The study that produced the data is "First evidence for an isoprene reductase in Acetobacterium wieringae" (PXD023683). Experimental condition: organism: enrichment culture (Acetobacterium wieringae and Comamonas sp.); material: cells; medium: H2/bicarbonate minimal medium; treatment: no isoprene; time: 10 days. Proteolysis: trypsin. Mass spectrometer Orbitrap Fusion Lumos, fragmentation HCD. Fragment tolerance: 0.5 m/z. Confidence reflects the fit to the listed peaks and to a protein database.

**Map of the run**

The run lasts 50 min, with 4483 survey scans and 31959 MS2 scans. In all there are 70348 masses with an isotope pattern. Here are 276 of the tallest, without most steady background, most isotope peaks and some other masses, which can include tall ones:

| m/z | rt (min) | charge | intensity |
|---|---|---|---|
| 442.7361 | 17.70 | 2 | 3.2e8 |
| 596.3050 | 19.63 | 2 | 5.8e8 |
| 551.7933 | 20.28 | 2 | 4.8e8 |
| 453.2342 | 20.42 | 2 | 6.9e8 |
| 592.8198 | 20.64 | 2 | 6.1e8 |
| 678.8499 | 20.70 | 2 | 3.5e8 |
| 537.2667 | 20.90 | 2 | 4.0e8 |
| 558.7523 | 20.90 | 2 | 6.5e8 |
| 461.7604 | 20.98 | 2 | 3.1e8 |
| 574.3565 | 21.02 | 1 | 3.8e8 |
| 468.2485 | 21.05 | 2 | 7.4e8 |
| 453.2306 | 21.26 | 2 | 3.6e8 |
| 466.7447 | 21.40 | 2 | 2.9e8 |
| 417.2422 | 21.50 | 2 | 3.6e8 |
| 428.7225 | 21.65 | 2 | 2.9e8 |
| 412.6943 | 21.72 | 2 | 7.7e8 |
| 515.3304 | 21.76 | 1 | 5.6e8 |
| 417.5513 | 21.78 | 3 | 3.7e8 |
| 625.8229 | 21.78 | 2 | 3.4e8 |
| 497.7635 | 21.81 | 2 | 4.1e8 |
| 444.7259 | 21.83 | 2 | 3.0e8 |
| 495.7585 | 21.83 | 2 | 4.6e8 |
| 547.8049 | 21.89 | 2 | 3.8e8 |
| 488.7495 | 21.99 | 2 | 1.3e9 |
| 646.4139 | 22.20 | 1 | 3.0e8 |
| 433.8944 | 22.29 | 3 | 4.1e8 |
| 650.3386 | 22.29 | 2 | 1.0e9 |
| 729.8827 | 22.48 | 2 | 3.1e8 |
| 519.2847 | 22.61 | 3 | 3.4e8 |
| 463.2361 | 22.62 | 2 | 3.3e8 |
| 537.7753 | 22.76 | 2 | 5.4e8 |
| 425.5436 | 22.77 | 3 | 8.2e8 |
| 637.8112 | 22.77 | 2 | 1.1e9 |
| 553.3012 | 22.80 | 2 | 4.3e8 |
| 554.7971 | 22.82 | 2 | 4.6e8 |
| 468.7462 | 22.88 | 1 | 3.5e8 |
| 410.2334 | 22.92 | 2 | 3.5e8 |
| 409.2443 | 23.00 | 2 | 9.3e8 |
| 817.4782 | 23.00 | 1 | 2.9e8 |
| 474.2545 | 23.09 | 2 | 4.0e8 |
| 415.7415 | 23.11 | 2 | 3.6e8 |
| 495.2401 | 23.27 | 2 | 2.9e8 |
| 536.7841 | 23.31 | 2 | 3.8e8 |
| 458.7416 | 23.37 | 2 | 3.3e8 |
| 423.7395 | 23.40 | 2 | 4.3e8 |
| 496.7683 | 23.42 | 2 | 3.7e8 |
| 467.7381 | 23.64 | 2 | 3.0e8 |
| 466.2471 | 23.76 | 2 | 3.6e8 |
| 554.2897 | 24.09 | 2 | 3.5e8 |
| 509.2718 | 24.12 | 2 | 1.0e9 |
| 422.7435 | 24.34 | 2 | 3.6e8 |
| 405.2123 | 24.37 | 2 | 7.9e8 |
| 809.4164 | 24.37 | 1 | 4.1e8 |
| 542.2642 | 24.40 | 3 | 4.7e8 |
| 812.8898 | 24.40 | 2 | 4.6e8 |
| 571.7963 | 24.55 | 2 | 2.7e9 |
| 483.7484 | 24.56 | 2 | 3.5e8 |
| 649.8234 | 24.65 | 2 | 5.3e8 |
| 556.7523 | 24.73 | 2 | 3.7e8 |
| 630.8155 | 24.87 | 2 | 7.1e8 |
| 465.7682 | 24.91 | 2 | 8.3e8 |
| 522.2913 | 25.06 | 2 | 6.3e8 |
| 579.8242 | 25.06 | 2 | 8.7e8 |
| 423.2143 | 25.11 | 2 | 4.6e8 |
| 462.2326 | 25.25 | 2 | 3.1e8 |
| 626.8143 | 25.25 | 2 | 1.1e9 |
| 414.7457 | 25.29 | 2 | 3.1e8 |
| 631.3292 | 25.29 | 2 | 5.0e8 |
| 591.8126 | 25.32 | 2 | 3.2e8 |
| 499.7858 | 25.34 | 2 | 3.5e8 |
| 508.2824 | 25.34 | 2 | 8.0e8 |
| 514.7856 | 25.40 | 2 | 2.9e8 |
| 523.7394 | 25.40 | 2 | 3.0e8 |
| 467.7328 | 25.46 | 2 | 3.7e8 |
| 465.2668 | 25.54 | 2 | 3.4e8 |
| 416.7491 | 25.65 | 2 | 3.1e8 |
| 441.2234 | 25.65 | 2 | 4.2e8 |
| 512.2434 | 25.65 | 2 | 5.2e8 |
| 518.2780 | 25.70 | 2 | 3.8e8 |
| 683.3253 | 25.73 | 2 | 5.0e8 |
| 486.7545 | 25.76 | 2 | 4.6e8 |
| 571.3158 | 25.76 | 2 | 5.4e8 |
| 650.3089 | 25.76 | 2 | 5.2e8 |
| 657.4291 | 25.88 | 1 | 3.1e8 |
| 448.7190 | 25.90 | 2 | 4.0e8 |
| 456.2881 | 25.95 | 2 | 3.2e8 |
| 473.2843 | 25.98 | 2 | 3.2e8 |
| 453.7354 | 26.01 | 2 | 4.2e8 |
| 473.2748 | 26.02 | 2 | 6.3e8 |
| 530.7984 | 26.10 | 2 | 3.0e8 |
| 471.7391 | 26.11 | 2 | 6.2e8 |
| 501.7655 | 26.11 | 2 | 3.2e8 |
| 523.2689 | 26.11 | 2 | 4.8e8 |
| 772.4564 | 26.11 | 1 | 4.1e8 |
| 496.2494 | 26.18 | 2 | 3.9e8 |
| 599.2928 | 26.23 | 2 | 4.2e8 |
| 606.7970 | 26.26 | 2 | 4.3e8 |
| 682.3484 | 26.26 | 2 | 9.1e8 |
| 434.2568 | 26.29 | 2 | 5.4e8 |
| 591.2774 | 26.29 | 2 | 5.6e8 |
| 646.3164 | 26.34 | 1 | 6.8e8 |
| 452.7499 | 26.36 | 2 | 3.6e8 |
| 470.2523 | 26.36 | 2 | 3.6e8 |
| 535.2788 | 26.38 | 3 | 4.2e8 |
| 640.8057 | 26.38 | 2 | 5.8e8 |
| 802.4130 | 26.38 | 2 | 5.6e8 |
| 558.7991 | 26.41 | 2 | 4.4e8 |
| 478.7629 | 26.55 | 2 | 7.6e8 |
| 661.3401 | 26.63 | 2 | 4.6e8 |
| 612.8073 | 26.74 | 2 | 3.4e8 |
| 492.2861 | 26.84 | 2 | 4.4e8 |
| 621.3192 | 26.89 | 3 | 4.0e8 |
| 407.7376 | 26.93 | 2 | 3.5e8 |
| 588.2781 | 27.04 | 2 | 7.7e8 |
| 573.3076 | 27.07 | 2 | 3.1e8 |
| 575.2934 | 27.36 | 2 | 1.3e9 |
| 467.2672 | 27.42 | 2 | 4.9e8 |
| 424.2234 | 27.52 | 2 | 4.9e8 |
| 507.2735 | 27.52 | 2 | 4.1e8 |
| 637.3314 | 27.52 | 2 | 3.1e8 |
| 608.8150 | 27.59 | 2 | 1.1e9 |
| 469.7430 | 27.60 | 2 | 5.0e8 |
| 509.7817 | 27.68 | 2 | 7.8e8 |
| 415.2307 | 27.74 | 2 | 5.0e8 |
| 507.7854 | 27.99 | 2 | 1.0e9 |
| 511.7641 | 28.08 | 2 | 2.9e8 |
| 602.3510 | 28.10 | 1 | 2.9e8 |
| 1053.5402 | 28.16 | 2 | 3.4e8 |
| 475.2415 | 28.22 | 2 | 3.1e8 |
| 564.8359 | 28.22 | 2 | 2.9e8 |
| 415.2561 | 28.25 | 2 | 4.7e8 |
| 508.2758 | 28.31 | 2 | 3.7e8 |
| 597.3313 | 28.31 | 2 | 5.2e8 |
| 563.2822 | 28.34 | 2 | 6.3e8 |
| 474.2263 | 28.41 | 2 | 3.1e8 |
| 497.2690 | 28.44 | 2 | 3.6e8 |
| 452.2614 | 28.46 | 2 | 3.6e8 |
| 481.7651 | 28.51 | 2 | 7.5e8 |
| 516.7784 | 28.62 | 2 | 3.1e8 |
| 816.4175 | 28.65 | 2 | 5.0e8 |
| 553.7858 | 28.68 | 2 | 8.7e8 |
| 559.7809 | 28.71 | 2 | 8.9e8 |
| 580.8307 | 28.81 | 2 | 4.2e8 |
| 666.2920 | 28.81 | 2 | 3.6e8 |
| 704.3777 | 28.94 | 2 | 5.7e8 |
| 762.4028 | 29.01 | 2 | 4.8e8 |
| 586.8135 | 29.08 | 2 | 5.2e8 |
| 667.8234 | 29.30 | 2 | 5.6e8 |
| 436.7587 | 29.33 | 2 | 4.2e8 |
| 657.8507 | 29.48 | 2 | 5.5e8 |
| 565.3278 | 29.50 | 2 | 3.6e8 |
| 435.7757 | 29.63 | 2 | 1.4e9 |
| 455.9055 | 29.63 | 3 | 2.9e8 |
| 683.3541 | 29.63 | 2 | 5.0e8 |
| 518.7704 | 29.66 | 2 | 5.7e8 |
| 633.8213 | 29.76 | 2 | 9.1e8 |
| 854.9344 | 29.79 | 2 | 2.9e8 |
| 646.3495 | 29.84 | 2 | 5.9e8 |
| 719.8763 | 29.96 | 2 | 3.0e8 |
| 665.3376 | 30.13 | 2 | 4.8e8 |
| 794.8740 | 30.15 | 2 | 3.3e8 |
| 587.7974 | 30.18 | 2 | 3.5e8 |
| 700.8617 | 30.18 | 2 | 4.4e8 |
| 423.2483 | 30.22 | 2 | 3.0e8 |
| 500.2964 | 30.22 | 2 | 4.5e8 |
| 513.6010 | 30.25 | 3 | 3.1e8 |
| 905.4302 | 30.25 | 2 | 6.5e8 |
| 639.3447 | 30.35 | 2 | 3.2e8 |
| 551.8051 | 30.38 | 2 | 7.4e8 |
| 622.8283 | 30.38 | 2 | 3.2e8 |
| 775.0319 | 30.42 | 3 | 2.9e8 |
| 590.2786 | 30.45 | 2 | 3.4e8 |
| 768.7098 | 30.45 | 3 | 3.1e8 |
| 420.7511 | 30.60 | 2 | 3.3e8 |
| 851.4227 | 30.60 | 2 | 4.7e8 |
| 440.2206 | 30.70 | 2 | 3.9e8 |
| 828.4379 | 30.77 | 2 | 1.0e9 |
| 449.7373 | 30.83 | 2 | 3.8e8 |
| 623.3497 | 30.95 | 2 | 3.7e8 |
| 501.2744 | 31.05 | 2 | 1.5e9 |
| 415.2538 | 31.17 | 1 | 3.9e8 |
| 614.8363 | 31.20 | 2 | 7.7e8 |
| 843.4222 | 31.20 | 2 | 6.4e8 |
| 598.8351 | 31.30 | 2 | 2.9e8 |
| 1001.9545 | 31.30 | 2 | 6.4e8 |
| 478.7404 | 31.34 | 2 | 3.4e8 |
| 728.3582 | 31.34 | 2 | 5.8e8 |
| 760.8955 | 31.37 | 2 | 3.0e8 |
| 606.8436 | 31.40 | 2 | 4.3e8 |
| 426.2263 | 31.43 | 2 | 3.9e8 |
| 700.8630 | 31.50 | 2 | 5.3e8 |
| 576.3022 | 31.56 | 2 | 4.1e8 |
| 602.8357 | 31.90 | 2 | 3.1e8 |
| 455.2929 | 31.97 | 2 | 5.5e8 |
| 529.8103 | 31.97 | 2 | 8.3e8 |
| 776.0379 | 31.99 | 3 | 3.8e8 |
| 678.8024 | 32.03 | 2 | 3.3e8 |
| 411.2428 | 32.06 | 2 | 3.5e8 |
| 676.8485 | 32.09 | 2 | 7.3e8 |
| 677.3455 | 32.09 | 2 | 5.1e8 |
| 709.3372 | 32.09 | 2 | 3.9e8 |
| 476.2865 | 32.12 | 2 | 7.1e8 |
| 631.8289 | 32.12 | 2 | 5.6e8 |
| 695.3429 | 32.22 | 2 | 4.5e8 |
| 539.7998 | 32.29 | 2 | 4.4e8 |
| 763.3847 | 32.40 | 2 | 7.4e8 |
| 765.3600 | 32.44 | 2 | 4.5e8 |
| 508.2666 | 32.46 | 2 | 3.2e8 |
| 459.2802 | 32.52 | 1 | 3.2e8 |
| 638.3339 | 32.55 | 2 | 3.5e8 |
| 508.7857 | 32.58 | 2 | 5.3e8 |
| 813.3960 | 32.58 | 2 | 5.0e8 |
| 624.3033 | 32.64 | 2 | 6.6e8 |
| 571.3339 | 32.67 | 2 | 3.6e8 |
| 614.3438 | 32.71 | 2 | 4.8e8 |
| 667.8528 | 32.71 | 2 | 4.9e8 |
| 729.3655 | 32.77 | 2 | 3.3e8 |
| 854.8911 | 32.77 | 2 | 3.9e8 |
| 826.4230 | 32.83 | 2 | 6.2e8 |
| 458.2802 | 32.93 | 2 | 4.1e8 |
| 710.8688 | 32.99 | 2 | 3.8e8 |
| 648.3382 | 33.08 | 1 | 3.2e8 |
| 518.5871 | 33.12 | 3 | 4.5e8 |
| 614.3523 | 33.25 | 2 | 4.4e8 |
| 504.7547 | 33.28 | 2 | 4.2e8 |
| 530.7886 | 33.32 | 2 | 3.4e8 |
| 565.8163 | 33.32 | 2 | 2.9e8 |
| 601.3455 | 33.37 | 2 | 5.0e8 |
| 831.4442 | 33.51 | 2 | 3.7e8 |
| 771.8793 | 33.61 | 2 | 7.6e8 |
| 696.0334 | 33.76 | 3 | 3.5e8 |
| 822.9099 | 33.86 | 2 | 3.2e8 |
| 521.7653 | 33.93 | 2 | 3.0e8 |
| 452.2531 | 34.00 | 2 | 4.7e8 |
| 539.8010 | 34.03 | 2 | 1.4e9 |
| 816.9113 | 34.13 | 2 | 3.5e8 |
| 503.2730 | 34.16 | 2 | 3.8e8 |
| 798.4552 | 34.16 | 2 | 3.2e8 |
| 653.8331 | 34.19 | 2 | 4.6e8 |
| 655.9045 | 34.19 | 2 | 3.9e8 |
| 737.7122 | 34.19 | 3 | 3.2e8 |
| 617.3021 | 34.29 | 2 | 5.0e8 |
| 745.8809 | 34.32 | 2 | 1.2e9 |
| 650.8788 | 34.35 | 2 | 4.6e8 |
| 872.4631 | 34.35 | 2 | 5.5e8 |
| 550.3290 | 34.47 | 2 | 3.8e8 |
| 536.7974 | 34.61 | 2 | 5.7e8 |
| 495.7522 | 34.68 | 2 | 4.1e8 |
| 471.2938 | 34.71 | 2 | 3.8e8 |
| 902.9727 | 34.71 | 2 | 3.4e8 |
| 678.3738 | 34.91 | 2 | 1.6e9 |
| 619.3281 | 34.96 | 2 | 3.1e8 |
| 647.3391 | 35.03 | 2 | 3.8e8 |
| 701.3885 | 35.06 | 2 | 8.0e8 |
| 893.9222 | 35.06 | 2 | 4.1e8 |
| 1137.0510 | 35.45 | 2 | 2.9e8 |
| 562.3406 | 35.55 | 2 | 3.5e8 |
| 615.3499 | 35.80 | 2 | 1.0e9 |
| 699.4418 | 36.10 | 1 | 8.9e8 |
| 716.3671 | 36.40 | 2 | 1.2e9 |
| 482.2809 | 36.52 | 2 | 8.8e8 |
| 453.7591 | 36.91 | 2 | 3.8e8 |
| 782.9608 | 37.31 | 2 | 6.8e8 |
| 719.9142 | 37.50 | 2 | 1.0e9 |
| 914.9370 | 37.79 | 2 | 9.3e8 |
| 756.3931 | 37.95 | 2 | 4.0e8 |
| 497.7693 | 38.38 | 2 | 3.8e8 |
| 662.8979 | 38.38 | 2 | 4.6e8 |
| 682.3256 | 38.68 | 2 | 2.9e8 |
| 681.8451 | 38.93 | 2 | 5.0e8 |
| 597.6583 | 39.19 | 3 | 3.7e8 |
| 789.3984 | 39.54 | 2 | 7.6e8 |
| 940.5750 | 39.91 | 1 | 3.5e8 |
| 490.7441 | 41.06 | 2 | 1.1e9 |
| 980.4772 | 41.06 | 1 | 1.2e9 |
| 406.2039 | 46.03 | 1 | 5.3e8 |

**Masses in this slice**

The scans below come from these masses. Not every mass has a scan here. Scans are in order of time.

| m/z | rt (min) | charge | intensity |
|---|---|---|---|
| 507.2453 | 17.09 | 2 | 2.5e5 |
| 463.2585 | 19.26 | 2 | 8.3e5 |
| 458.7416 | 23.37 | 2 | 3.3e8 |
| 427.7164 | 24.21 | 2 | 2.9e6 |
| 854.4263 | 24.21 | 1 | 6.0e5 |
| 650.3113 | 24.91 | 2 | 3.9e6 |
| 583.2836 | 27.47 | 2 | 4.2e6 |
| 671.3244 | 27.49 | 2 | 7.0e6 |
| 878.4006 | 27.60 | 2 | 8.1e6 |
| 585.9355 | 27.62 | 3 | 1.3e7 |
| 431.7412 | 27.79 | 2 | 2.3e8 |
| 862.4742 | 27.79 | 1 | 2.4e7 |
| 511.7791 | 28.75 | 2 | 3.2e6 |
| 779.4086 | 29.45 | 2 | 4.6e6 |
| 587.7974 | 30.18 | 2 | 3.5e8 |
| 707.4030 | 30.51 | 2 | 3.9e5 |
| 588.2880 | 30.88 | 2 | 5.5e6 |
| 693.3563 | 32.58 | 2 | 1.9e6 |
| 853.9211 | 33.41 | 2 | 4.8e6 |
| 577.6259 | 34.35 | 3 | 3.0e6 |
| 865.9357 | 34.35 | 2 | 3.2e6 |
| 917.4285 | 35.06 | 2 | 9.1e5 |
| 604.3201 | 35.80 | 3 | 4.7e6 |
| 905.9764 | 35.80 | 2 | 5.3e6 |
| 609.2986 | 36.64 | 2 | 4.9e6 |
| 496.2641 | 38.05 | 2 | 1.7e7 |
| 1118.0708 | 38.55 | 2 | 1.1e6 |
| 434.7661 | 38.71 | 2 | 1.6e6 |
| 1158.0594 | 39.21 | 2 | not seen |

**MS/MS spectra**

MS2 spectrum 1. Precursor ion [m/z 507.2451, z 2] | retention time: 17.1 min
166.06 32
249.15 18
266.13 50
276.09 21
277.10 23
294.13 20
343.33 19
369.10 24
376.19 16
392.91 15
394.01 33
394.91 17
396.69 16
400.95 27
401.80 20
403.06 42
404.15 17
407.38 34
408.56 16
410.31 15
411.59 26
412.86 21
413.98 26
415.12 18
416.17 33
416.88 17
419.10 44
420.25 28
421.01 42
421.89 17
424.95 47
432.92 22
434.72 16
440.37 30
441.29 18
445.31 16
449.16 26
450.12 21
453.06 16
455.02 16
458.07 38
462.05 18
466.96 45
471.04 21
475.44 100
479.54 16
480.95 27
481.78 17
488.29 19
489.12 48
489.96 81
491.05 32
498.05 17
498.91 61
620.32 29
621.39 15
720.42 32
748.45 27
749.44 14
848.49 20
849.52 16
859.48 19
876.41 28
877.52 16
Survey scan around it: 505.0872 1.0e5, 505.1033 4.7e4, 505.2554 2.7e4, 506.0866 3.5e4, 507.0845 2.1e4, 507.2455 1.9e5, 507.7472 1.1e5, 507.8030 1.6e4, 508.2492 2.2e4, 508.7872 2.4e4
Candidate: HQKPTQQM[+15.9949]
Confidence: 0.99
Peak annotations:
  166.06 y1
  294.13 y2
  620.32 y5
  748.45 y6
  876.41 y7
  266.13 b2
  720.42 b6
  848.49 b7
  424.95 b7(2+)
  276.09 y2-18
  277.10 y2-17
  249.15 b2-17
  376.19 b3-18
  621.39 y5 isotope
  749.44 y6 isotope
  877.52 y7 isotope

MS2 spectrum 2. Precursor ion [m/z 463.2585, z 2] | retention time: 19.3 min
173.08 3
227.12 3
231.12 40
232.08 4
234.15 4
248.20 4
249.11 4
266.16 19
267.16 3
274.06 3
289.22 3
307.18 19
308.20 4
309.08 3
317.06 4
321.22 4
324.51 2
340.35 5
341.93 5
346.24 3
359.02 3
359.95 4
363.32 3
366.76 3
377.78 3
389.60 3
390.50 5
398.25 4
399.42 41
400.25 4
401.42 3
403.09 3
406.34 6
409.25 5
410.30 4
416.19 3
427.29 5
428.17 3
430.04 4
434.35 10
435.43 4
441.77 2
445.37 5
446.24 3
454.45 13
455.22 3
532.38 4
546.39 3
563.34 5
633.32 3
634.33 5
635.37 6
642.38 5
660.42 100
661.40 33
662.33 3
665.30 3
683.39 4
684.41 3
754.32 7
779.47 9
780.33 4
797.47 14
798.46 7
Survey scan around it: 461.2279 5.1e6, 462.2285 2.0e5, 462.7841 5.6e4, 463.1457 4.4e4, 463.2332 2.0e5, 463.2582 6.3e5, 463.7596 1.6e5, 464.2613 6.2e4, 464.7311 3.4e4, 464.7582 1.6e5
Candidate: KHPELSSK
Confidence: 0.99
Peak annotations:
  234.15 y2
  321.22 y3
  434.35 y4
  563.34 y5
  660.42 y6
  797.47 y7
  399.42 y7(2+)
  266.16 b2
  363.32 b3
  779.47 b7
  642.38 y6-18
  248.20 b2-18
  346.24 b3-17
  454.45 precursor-18(2+)
  435.43 y4 isotope
  661.40 y6 isotope
  780.33 b7 isotope
  798.46 y7 isotope

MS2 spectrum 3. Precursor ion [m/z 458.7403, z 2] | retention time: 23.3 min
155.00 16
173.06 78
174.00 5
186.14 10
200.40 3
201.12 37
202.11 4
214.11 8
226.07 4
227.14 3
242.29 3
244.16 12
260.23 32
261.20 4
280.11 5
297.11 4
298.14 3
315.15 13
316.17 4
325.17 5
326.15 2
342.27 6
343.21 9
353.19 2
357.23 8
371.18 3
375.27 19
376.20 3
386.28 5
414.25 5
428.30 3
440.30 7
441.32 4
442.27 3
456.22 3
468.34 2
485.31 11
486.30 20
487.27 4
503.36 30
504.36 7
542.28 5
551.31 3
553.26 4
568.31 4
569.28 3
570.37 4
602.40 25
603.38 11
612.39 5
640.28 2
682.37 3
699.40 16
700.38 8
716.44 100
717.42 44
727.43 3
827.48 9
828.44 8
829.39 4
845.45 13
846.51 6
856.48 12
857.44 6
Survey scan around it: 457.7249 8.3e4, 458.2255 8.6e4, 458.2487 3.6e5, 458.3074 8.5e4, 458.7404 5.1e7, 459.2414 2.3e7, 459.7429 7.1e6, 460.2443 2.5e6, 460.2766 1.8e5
Candidate: AENVQDIK
Confidence: 0.95
Peak annotations:
  260.23 y2
  375.27 y3
  503.36 y4
  602.40 y5
  716.44 y6
  845.45 y7
  201.12 b2
  315.15 b3
  414.25 b4
  542.28 b5
  242.29 y2-18
  357.23 y3-18
  485.31 y4-18
  486.30 y4-17
  699.40 y6-17
  827.48 y7-18
  297.11 b3-18
  640.28 b6-17
  173.06 a2
  386.28 a4
  376.20 y3 isotope
  487.27 y4-17 isotope
  504.36 y4 isotope
  603.38 y5 isotope
  700.38 y6-17 isotope
  717.42 y6 isotope
  846.51 y7 isotope

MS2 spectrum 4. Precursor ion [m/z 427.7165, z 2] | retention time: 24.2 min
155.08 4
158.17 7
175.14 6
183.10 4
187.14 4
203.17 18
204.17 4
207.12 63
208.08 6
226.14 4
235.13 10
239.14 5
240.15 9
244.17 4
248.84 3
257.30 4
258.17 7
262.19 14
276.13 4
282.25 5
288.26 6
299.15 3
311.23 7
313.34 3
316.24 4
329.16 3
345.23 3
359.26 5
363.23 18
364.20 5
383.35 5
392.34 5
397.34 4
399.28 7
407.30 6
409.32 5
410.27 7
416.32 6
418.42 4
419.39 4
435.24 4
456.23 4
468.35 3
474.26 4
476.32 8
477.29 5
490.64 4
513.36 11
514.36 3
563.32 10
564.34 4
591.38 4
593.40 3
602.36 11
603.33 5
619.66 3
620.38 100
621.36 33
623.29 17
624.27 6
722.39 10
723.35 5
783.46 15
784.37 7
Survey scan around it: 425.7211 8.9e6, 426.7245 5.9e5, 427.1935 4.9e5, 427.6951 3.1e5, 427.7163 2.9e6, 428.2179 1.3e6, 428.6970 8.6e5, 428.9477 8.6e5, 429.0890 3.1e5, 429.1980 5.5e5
Candidate: AYGSLTDK
Confidence: 0.99
Peak annotations:
  262.19 y2
  363.23 y3
  476.32 y4
  563.32 y5
  620.38 y6
  783.46 y7
  235.13 b2
  593.40 b6
  244.17 y2-18
  345.23 y3-18
  602.36 y6-18
  474.26 b5-18
  207.12 a2
  364.20 y3 isotope
  564.34 y5 isotope
  621.36 y6 isotope
  784.37 y7 isotope

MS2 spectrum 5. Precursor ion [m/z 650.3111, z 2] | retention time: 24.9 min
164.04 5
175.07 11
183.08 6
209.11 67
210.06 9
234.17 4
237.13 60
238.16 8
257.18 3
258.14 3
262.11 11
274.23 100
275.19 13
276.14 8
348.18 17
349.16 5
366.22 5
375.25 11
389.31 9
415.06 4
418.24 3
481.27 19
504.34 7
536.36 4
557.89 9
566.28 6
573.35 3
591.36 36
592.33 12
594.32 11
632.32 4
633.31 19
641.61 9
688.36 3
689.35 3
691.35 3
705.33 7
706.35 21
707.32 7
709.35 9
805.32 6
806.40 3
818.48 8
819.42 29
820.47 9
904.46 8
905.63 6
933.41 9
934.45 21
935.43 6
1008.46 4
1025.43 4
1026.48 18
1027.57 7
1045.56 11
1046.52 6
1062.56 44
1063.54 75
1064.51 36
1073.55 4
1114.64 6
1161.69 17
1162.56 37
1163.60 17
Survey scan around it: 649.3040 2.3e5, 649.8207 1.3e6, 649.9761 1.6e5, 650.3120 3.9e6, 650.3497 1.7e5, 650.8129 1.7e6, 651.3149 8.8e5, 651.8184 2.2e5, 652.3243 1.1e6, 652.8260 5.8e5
Candidate: HVEDLN[+0.9840]TTDVR
Confidence: 0.99
Peak annotations:
  175.07 y1
  274.23 y2
  389.31 y3
  591.36 y5
  706.35 y6
  819.42 y7
  934.45 y8
  1063.54 y9
  1162.56 y10
  237.13 b2
  366.22 b3
  481.27 b4
  594.32 b5
  709.35 b6
  1026.48 b9
  257.18 y2-17
  573.35 y5-18
  688.36 y6-18
  1045.56 y9-18
  348.18 b3-18
  691.35 b6-18
  1008.46 b9-18
  209.11 a2
  566.28 a5
  641.61 precursor-18(2+)
  592.33 y5 isotope
  707.32 y6 isotope
  820.47 y7 isotope
  935.43 y8 isotope
  1027.57 b9 isotope
  1064.51 y9 isotope
  1163.60 y10 isotope

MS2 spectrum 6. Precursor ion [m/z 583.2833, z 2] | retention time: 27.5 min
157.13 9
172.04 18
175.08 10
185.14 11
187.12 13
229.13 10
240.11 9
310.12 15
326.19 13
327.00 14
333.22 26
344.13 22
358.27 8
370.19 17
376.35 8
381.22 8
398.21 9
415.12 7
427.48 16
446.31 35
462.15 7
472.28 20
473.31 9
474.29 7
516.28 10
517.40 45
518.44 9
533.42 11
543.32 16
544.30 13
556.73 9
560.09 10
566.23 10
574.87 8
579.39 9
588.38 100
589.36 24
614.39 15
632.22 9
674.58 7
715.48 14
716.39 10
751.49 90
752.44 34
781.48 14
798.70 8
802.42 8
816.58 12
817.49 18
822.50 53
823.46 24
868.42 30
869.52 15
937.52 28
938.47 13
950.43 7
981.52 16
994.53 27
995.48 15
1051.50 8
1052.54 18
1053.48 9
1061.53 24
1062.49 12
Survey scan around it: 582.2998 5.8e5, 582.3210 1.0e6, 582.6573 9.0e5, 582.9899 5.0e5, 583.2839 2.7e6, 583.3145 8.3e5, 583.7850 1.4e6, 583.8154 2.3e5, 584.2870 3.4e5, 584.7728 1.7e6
Candidate: NGGDAYAALGTR
Confidence: 0.99
Peak annotations:
  175.08 y1
  333.22 y3
  446.31 y4
  517.40 y5
  588.38 y6
  751.49 y7
  376.35 y7(2+)
  822.50 y8
  937.52 y9
  994.53 y10
  1051.50 y11
  172.04 b2
  229.13 b3
  344.13 b4
  415.12 b5
  157.13 y1-18
  326.19 b4-18
  398.21 b5-17
  632.22 b7-17
  518.44 y5 isotope
  589.36 y6 isotope
  752.44 y7 isotope
  823.46 y8 isotope
  938.47 y9 isotope
  995.48 y10 isotope

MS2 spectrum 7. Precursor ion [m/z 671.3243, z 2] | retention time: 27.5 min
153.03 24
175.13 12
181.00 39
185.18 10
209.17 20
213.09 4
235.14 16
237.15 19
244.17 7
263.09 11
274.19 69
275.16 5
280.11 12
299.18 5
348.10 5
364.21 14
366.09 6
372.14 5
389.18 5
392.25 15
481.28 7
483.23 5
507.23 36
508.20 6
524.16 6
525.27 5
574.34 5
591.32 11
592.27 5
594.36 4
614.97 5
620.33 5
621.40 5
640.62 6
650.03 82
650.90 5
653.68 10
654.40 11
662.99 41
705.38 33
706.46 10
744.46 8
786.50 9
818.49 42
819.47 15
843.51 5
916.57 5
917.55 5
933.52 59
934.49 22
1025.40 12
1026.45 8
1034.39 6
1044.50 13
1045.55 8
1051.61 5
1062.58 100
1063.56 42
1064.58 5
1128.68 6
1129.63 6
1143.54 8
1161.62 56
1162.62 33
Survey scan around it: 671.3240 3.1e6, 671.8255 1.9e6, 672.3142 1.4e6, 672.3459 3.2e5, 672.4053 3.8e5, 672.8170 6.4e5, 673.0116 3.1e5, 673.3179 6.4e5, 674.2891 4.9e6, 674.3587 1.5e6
Relative to scan 5, the neutral mass is about 42.03 Da heavier. Shared peaks include scan 5's y1, y2, y3 and y5.
Candidate: [+43.0058]-HVEDLNTTDVR
Confidence: 0.90
Peak annotations:
  175.13 y1
  274.19 y2
  389.18 y3
  591.32 y5
  705.38 y6
  818.49 y7
  933.52 y8
  1062.58 y9
  1161.62 y10
  181.00 b1
  280.11 b2
  524.16 b4
  372.14 y3-17
  574.34 y5-17
  1044.50 y9-18
  1143.54 y10-18
  263.09 b2-17
  620.33 b5-17
  153.03 a1
  592.27 y5 isotope
  706.46 y6 isotope
  819.47 y7 isotope
  934.49 y8 isotope
  1063.56 y9 isotope
  1162.62 y10 isotope

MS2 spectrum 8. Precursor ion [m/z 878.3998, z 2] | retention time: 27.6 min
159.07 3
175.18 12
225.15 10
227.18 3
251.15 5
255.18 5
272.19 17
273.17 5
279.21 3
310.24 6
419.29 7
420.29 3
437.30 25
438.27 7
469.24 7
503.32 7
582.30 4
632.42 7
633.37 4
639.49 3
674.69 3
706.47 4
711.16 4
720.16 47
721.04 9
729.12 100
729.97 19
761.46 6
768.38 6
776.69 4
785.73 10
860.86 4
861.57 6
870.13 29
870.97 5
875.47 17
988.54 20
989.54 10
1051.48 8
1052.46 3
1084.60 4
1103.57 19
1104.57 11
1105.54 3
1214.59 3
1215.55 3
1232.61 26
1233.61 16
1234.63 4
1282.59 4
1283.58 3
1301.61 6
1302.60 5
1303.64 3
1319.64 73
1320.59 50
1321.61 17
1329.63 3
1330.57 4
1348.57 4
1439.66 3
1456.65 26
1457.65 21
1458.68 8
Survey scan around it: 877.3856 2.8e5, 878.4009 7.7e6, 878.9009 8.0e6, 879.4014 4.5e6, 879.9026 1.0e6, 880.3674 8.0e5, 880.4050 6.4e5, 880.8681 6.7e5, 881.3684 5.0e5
Candidate: WIHSEDINEENVDR
Confidence: 0.99
Peak annotations:
  175.18 y1
  503.32 y4
  632.42 y5
  761.46 y6
  875.47 y7
  988.54 y8
  1103.57 y9
  1232.61 y10
  1319.64 y11
  1456.65 y12
  729.12 y12(2+)
  785.73 y13(2+)
  437.30 b3
  768.38 b6
  1214.59 y10-18
  1215.55 y10-17
  1301.61 y11-18
  1439.66 y12-17
  720.16 y12-18(2+)
  419.29 b3-18
  272.19 a2 or y2-18
  633.37 y5 isotope
  989.54 y8 isotope
  1104.57 y9 isotope
  1233.61 y10 isotope
  1320.59 y11 isotope
  1457.65 y12 isotope

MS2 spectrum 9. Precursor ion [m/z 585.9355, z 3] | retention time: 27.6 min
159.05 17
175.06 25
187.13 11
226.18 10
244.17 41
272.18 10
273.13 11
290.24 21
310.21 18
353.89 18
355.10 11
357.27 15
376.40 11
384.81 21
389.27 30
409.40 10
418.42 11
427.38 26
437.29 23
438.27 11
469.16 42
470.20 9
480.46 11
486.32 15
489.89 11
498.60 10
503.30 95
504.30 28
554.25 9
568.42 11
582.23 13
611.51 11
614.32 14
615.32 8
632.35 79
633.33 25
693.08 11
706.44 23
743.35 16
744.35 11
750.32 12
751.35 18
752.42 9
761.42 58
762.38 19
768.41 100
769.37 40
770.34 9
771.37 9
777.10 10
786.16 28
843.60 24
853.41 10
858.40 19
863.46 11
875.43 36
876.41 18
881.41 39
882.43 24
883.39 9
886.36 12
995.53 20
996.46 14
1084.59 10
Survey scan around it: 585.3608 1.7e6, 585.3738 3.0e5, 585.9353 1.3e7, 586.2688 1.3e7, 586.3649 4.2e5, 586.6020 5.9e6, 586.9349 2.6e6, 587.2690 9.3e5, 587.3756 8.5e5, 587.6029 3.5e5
Same neutral mass as scan 8, at another charge and at about the same time. Recurring here: scan 8's b3, b6, y1, y4, y5, y6 and y7.
Candidate: WIHSEDINEENVDR
Confidence: 0.99
Peak annotations:
  175.06 y1
  290.24 y2
  389.27 y3
  503.30 y4
  632.35 y5
  761.42 y6
  875.43 y7
  437.29 b3
  768.41 b6
  384.81 b6(2+)
  881.41 b7
  995.53 b8
  498.60 b8(2+)
  273.13 y2-17
  614.32 y5-18
  743.35 y6-18
  858.40 y7-17
  863.46 b7-18
  272.18 a2 or y2-18
  504.30 y4 isotope
  633.33 y5 isotope
  762.38 y6 isotope
  769.37 b6 isotope
  876.41 y7 isotope
  882.43 b7 isotope
  996.46 b8 isotope

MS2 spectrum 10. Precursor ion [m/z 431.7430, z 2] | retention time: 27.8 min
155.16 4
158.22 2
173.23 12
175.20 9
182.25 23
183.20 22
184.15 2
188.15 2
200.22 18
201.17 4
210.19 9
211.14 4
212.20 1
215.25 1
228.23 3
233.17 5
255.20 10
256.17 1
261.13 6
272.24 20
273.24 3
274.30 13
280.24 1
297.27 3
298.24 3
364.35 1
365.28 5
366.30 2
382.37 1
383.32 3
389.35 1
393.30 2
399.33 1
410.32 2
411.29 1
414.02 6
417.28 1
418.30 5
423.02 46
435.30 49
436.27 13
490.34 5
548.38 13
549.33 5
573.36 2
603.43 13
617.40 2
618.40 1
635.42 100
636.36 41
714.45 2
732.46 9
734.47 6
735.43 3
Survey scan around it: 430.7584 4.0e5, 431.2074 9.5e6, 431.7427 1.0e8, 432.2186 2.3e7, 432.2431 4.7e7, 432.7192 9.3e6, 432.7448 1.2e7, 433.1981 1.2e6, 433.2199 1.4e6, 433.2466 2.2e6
Candidate: QVSIYPR
Confidence: 0.99
Peak annotations:
  175.20 y1
  272.24 y2
  435.30 y3
  548.38 y4
  635.42 y5
  734.47 y6
  228.23 b2
  255.20 y2-17
  418.30 y3-17
  210.19 b2-18
  297.27 b3-18
  410.32 b4-18
  200.22 a2
  423.02 precursor-18(2+)
  436.27 y3 isotope
  549.33 y4 isotope
  636.36 y5 isotope
  735.43 y6 isotope

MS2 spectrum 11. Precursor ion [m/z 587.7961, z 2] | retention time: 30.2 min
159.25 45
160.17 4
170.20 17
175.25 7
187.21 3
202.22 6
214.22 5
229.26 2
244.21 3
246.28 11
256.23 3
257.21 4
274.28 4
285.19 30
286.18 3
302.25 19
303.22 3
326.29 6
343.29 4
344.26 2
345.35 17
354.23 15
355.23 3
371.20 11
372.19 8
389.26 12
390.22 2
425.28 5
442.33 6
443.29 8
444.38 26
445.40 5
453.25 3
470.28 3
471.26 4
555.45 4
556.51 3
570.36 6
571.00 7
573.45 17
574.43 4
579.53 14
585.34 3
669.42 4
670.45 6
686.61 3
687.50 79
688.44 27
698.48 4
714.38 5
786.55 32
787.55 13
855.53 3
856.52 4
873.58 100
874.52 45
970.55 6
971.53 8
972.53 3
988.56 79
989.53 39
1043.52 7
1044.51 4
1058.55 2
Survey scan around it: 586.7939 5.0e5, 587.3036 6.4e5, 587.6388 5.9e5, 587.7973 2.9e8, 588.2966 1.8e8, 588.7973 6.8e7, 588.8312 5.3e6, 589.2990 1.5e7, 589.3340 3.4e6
Candidate: WDSVNEVVAR
Confidence: 0.99
Peak annotations:
  175.25 y1
  246.28 y2
  345.35 y3
  444.38 y4
  573.45 y5
  687.50 y6
  786.55 y7
  873.58 y8
  988.56 y9
  302.25 b2
  389.26 b3
  229.26 y2-17
  555.45 y5-18
  669.42 y6-18
  670.45 y6-17
  855.53 y8-18
  856.52 y8-17
  970.55 y9-18
  971.53 y9-17
  285.19 b2-17
  371.20 b3-18
  470.28 b4-18
  585.34 b5-17
  714.38 b6-17
  274.28 a2
  390.22 b3 isotope
  445.40 y4 isotope
  688.44 y6 isotope
  787.55 y7 isotope
  874.52 y8 isotope
  972.53 y9-17 isotope
  989.53 y9 isotope

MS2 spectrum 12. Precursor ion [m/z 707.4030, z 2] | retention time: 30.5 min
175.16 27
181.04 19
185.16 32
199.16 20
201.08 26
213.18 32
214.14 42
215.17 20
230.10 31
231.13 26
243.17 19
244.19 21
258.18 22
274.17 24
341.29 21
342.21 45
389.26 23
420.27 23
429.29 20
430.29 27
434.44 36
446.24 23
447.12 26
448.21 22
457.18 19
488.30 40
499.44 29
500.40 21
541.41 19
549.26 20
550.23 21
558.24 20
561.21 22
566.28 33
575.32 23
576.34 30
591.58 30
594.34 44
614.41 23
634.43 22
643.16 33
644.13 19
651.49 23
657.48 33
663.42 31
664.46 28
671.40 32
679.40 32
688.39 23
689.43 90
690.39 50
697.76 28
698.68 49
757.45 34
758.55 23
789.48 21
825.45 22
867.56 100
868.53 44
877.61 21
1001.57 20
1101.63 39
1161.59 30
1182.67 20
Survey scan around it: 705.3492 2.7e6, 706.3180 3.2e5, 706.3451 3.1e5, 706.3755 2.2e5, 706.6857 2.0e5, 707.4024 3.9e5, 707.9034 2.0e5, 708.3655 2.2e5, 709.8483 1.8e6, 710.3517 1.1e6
Candidate: not identified

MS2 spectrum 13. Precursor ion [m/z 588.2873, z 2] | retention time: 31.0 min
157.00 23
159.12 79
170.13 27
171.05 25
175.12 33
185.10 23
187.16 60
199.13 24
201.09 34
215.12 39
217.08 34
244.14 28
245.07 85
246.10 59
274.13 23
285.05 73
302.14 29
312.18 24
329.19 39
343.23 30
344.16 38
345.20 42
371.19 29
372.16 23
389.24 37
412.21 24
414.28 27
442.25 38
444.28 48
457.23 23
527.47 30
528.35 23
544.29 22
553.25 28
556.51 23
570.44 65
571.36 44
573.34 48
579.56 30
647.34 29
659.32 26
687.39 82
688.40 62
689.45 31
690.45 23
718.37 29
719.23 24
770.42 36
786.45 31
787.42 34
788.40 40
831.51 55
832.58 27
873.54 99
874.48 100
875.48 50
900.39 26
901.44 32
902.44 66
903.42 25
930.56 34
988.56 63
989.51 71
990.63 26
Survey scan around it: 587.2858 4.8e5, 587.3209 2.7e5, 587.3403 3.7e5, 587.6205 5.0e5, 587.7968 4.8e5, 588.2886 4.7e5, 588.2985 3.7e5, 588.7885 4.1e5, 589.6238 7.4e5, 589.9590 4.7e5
Relative to scan 11, the neutral mass is about 0.98 Da heavier. Shared peaks include that scan's b2, b3, y1, y3, y4 and y5.
Candidate: WDSVN[+0.9840]EVVAR
Confidence: 0.95
Peak annotations:
  175.12 y1
  345.20 y3
  444.28 y4
  573.34 y5
  688.40 y6
  787.42 y7
  874.48 y8
  989.51 y9
  302.14 b2
  389.24 b3
  831.51 b7
  930.56 b8
  371.19 b3-18
  274.13 a2
  579.56 precursor-18(2+)
  689.45 y6 isotope
  832.58 b7 isotope
  875.48 y8 isotope
  990.63 y9 isotope

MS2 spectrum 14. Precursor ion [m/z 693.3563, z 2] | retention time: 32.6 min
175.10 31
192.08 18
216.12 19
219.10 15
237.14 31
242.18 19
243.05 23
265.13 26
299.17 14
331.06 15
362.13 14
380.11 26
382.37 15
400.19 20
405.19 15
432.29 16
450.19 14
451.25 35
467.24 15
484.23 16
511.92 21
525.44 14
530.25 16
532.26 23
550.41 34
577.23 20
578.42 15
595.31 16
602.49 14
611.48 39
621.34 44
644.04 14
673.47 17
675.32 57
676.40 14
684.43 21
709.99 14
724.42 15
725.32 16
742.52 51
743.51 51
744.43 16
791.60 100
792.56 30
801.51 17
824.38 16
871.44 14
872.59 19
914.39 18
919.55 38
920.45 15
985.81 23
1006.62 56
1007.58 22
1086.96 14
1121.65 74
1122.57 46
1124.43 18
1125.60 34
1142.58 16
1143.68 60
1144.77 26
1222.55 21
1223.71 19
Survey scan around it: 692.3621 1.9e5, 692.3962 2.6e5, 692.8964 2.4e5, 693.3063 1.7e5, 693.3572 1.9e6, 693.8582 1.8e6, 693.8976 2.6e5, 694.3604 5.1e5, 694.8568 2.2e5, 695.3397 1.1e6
Candidate: YTDSQVAAVYLR
Confidence: 0.99
Peak annotations:
  175.10 y1
  451.25 y3
  550.41 y4
  621.34 y5
  791.60 y7
  919.55 y8
  1006.62 y9
  1121.65 y10
  1222.55 y11
  265.13 b2
  380.11 b3
  467.24 b4
  595.31 b5
  532.26 y4-18
  362.13 b3-18
  577.23 b5-18
  237.14 a2
  684.43 precursor-18(2+)
  792.56 y7 isotope
  920.45 y8 isotope
  1007.58 y9 isotope
  1122.57 y10 isotope
  1223.71 y11 isotope

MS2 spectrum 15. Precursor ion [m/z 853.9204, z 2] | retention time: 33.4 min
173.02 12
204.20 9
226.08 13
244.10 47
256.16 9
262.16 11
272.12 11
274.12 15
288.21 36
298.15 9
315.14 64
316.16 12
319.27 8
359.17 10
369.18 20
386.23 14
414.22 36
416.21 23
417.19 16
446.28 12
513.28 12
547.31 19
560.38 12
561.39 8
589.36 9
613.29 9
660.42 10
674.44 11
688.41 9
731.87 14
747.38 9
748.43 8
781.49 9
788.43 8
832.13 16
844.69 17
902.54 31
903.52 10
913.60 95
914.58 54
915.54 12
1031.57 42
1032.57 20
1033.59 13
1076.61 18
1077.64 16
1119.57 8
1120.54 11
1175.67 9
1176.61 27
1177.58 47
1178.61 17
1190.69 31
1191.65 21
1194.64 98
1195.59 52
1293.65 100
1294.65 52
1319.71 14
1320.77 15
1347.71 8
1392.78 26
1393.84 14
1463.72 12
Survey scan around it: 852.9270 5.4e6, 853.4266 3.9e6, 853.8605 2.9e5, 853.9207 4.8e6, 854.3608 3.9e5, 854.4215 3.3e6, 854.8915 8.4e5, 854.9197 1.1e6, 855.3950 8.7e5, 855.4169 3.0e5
Candidate: DGAAVVYENQISGDLR
Confidence: 0.99
Peak annotations:
  288.21 y2
  547.31 y5
  660.42 y6
  788.43 y7
  902.54 y8
  1031.57 y9
  1194.64 y10
  1293.65 y11
  1392.78 y12
  1463.72 y13
  173.02 b2
  244.10 b3
  315.14 b4
  414.22 b5
  513.28 b6
  1176.61 y10-18
  1177.58 y10-17
  226.08 b3-18
  298.15 b4-17
  386.23 a5 or y3-17
  903.52 y8 isotope
  1032.57 y9 isotope
  1178.61 y10-17 isotope
  1195.59 y10 isotope
  1294.65 y11 isotope
  1393.84 y12 isotope

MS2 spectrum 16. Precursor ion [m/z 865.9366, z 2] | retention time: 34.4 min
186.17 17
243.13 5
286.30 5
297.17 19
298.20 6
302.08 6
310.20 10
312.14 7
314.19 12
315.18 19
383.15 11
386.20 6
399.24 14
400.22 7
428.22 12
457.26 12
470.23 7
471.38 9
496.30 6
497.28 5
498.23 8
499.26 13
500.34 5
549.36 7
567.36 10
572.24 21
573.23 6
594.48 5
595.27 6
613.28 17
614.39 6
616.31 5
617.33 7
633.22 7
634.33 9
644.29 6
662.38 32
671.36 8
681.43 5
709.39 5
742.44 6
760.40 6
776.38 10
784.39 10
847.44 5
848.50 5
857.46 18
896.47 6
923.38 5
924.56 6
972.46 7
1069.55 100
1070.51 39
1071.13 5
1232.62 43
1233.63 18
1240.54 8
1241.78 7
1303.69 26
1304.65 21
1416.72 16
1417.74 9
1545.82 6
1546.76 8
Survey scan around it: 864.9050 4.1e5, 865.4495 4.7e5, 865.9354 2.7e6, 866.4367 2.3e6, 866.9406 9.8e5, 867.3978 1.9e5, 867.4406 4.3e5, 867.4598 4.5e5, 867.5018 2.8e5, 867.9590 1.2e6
Candidate: GKELAYPDSVVDFYK
Confidence: 0.99
Peak annotations:
  310.20 y2
  457.26 y3
  572.24 y4
  671.36 y5
  972.46 y8
  1069.55 y9
  1232.62 y10
  1303.69 y11
  1416.72 y12
  1545.82 y13
  186.17 b2
  315.18 b3
  428.22 b4
  499.26 b5
  662.38 b6
  297.17 b3-18
  644.29 b6-18
  742.44 b7-17
  471.38 a5
  634.33 a6
  500.34 b5 isotope
  573.23 y4 isotope
  1070.51 y9 isotope
  1233.63 y10 isotope
  1304.65 y11 isotope
  1417.74 y12 isotope

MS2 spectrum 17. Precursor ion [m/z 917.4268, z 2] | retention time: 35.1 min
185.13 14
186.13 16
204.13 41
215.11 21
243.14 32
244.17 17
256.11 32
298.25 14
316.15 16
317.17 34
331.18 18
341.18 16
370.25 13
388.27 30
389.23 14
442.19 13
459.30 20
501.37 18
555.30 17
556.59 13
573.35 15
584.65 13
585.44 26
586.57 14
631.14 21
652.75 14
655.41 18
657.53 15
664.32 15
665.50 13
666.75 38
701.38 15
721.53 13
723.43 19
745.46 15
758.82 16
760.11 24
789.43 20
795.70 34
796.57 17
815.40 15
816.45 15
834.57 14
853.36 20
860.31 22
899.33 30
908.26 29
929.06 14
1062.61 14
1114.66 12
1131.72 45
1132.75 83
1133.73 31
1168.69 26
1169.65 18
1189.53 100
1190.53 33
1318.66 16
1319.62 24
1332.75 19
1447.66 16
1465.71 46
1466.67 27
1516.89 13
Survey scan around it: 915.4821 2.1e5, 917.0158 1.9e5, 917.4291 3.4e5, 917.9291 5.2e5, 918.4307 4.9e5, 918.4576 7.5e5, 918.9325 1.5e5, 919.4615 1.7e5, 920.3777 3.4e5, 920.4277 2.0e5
Candidate: SPAIFEPAMTPEEQMR
Confidence: 0.90
Peak annotations:
  789.43 y6
  1189.53 y10
  1318.66 y11
  1465.71 y12
  185.13 b2
  256.11 b3
  1447.66 y12-18
  341.18 a4
  908.26 precursor-18(2+)
  1190.53 y10 isotope
  1466.67 y12 isotope

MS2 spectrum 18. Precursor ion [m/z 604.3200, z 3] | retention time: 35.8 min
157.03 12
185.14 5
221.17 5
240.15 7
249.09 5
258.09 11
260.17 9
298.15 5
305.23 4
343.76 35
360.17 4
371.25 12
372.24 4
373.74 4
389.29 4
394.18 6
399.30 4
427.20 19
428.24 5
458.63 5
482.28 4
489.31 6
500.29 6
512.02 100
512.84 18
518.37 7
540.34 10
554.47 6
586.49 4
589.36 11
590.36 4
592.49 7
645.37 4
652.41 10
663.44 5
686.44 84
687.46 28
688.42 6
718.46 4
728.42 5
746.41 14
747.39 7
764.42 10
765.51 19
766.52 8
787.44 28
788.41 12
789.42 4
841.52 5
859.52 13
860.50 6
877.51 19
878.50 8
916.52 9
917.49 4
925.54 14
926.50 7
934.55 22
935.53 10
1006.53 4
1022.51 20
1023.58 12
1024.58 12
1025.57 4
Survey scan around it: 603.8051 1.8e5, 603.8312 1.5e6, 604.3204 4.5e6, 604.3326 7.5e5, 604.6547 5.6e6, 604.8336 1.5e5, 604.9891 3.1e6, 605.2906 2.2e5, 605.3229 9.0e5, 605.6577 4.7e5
Candidate: EKLEYTLFTPAEEIK
Confidence: 0.99
Peak annotations:
  260.17 y2
  389.29 y3
  518.37 y4
  589.36 y5
  686.44 y6
  343.76 y6(2+)
  787.44 y7
  394.18 y7(2+)
  934.55 y8
  841.52 y14(2+)
  258.09 b2
  371.25 b3
  663.44 b5
  764.42 b6
  877.51 b7
  916.52 y8-18
  240.15 b2-18
  482.28 b4-18
  645.37 b5-18
  746.41 b6-18
  859.52 b7-18
  1006.53 b8-18
  590.36 y5 isotope
  687.46 y6 isotope
  788.41 y7 isotope
  878.50 b7 isotope
  935.53 y8 isotope

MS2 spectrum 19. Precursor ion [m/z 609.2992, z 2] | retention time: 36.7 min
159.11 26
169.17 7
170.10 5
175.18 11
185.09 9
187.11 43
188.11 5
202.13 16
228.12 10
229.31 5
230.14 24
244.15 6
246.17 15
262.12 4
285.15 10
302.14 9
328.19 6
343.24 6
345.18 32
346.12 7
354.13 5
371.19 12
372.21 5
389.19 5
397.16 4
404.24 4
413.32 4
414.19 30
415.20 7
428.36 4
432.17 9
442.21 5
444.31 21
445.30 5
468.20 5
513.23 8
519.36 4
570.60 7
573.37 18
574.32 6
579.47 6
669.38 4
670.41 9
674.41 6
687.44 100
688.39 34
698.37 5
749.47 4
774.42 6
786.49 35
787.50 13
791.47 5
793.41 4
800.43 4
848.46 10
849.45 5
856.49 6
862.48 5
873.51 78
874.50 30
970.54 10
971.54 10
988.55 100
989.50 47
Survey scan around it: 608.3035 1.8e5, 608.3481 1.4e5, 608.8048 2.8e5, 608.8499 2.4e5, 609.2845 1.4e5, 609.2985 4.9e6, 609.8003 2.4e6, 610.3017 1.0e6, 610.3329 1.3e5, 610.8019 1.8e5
Compared with scan 11, this peptide measures about 43.01 Da heavier. Shared peaks include scan 11's y1, y2, y4, y5, y6, y7, y8 and y9. Shifted by that mass: that scan's b3 to 432.17.
Candidate: [+43.0058]-WDSVNEVVAR
Confidence: 0.90
Peak annotations:
  175.18 y1
  246.17 y2
  444.31 y4
  573.37 y5
  687.44 y6
  786.49 y7
  873.51 y8
  988.55 y9
  230.14 b1
  432.17 b3
  774.42 b6
  228.12 y2-18
  669.38 y6-18
  670.41 y6-17
  970.54 y9-18
  971.54 y9-17
  414.19 b3-18
  513.23 b4-18
  202.13 a1
  404.24 a3
  345.18 b2 or y3
  159.11 imm. W
  445.30 y4 isotope
  574.32 y5 isotope
  688.39 y6 isotope
  787.50 y7 isotope
  874.50 y8 isotope
  989.50 y9 isotope

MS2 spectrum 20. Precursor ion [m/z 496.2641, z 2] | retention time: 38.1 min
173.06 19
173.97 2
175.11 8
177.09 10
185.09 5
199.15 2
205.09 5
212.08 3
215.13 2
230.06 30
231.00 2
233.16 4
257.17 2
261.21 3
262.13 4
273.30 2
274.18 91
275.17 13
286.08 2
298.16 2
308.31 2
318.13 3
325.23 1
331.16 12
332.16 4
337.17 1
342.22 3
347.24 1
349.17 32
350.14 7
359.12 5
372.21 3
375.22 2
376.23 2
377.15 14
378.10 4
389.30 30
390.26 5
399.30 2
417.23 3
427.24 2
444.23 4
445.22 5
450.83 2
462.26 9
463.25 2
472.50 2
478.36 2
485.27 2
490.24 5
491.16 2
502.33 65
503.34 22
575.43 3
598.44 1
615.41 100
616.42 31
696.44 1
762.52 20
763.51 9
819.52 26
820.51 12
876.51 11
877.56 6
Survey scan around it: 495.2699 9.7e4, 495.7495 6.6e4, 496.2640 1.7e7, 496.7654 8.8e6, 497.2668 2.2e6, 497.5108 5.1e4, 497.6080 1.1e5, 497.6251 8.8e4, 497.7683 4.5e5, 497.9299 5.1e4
Candidate: N[+0.9840]GGFLLDVR
Confidence: 0.99
Peak annotations:
  175.11 y1
  274.18 y2
  389.30 y3
  502.33 y4
  615.41 y5
  308.31 y5(2+)
  762.52 y6
  819.52 y7
  876.51 y8
  173.06 b2
  230.06 b3
  377.15 b4
  490.24 b5
  257.17 y2-17
  372.21 y3-17
  485.27 y4-17
  212.08 b3-18
  359.12 b4-18
  349.17 a4
  462.26 a5
  378.10 b4 isotope
  390.26 y3 isotope
  491.16 b5 isotope
  503.34 y4 isotope
  616.42 y5 isotope
  763.51 y6 isotope
  820.51 y7 isotope
  877.56 y8 isotope

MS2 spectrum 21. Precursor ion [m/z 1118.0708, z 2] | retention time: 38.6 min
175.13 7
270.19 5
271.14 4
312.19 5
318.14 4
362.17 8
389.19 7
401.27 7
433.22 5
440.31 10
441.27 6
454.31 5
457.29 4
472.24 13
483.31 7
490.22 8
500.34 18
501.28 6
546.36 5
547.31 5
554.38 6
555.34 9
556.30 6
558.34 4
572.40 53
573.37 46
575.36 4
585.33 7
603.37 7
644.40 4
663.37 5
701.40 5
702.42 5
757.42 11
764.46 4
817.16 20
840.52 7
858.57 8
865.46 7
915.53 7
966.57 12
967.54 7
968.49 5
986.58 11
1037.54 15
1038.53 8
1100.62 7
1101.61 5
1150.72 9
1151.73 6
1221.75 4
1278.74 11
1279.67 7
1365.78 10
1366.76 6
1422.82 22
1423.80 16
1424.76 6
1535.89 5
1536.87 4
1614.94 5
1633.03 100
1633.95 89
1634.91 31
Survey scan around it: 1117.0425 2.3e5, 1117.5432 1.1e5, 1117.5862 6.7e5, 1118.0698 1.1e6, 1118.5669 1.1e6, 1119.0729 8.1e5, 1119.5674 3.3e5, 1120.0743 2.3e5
Candidate: AMADTLPLGSGALATTTYPLDR
Confidence: 0.99
Peak annotations:
  500.34 y4
  663.37 y5
  764.46 y6
  865.46 y7
  966.57 y8
  1037.54 y9
  1150.72 y10
  1221.75 y11
  1278.74 y12
  1365.78 y13
  1422.82 y14
  1535.89 y15
  1633.03 y16
  817.16 y16(2+)
  389.19 b4
  490.22 b5
  603.37 b6
  483.31 y4-17
  1614.94 y16-18
  472.24 b5-18
  585.33 b6-18
  575.36 a6
  986.58 a11
  501.28 y4 isotope
  967.54 y8 isotope
  1038.53 y9 isotope
  1151.73 y10 isotope
  1279.67 y12 isotope
  1366.76 y13 isotope
  1423.80 y14 isotope
  1536.87 y15 isotope
  1633.95 y16 isotope

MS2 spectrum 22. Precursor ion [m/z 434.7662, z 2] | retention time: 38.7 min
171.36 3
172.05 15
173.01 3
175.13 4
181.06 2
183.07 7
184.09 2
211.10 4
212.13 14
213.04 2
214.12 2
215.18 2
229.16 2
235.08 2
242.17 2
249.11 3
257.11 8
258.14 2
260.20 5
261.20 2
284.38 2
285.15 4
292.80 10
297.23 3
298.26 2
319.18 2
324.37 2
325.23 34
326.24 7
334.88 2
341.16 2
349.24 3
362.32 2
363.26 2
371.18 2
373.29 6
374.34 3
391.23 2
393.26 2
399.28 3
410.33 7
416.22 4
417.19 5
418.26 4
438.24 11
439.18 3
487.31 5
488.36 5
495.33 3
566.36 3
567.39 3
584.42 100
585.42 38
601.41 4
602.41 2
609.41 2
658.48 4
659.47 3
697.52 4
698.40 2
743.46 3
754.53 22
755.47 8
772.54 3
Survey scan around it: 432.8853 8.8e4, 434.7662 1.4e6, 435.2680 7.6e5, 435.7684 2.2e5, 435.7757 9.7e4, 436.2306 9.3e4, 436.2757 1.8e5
Candidate: AVLPALER
Confidence: 0.25
Other contenders: [+42.0106]-KNNPLIK 0.05; [+42.0106]-KNNPLLK 0.05; K[+42.0106]NNPLIK 0.05; something unlisted 0.60
Peak annotations for the first candidate:
  175.13 y1
  417.19 y3
  585.42 y5
  567.39 y5-18

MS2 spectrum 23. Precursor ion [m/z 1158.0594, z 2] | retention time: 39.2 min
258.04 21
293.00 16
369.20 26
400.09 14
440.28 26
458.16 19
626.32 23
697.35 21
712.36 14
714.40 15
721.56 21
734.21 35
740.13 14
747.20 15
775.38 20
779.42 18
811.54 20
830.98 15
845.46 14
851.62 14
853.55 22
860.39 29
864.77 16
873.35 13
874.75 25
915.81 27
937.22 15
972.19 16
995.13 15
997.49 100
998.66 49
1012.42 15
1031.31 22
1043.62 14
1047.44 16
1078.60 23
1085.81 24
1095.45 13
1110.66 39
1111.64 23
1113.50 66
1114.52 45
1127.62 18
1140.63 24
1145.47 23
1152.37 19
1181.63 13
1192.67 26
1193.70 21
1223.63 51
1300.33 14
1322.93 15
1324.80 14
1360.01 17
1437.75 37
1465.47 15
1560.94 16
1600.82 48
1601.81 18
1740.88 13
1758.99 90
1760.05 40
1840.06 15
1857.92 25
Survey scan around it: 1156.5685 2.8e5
Candidate: EAGEAVGTYDVLLGSLNSSNYR
Confidence: 0.99
Peak annotations:
  626.32 y5
  853.55 y7
  997.49 y9
  1110.66 y10
  1223.63 y11
  1437.75 y13
  1600.82 y14
  851.62 y15(2+)
  1758.99 y16
  1857.92 y17
  258.04 b3
  458.16 b5
  1740.88 y16-18
  369.20 b4-18
  440.28 b5-18
  697.35 b8-18
  860.39 b9-18
  998.66 y9 isotope
  1111.64 y10 isotope
  1601.81 y14 isotope
  1760.05 y16 isotope

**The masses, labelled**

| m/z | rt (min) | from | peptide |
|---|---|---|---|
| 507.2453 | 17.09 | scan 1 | HQKPTQQM[+15.9949] |
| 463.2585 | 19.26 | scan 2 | KHPELSSK |
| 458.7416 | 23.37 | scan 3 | AENVQDIK |
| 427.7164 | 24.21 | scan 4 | AYGSLTDK |
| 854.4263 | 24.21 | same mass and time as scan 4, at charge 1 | AYGSLTDK |
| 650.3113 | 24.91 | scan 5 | HVEDLN[+0.9840]TTDVR |
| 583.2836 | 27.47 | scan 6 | NGGDAYAALGTR |
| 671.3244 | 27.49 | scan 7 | [+43.0058]-HVEDLNTTDVR |
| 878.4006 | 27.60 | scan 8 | WIHSEDINEENVDR |
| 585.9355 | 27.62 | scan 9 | WIHSEDINEENVDR |
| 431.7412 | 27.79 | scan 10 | QVSIYPR |
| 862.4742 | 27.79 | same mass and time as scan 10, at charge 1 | QVSIYPR |
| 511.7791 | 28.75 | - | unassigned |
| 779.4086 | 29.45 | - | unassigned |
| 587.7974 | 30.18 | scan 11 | WDSVNEVVAR |
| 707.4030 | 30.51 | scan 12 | unassigned |
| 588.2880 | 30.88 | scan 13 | WDSVN[+0.9840]EVVAR |
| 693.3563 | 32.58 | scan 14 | YTDSQVAAVYLR |
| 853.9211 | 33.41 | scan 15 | DGAAVVYENQISGDLR |
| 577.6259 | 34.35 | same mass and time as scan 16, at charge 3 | GKELAYPDSVVDFYK |
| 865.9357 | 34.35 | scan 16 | GKELAYPDSVVDFYK |
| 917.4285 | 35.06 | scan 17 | SPAIFEPAMTPEEQMR |
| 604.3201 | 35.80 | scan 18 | EKLEYTLFTPAEEIK |
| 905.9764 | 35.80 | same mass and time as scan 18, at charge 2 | EKLEYTLFTPAEEIK |
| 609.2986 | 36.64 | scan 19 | [+43.0058]-WDSVNEVVAR |
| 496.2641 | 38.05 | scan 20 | N[+0.9840]GGFLLDVR |
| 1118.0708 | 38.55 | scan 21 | AMADTLPLGSGALATTTYPLDR |
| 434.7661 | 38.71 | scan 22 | AVLPALER (only a guess) |
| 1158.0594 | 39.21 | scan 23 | EAGEAVGTYDVLLGSLNSSNYR |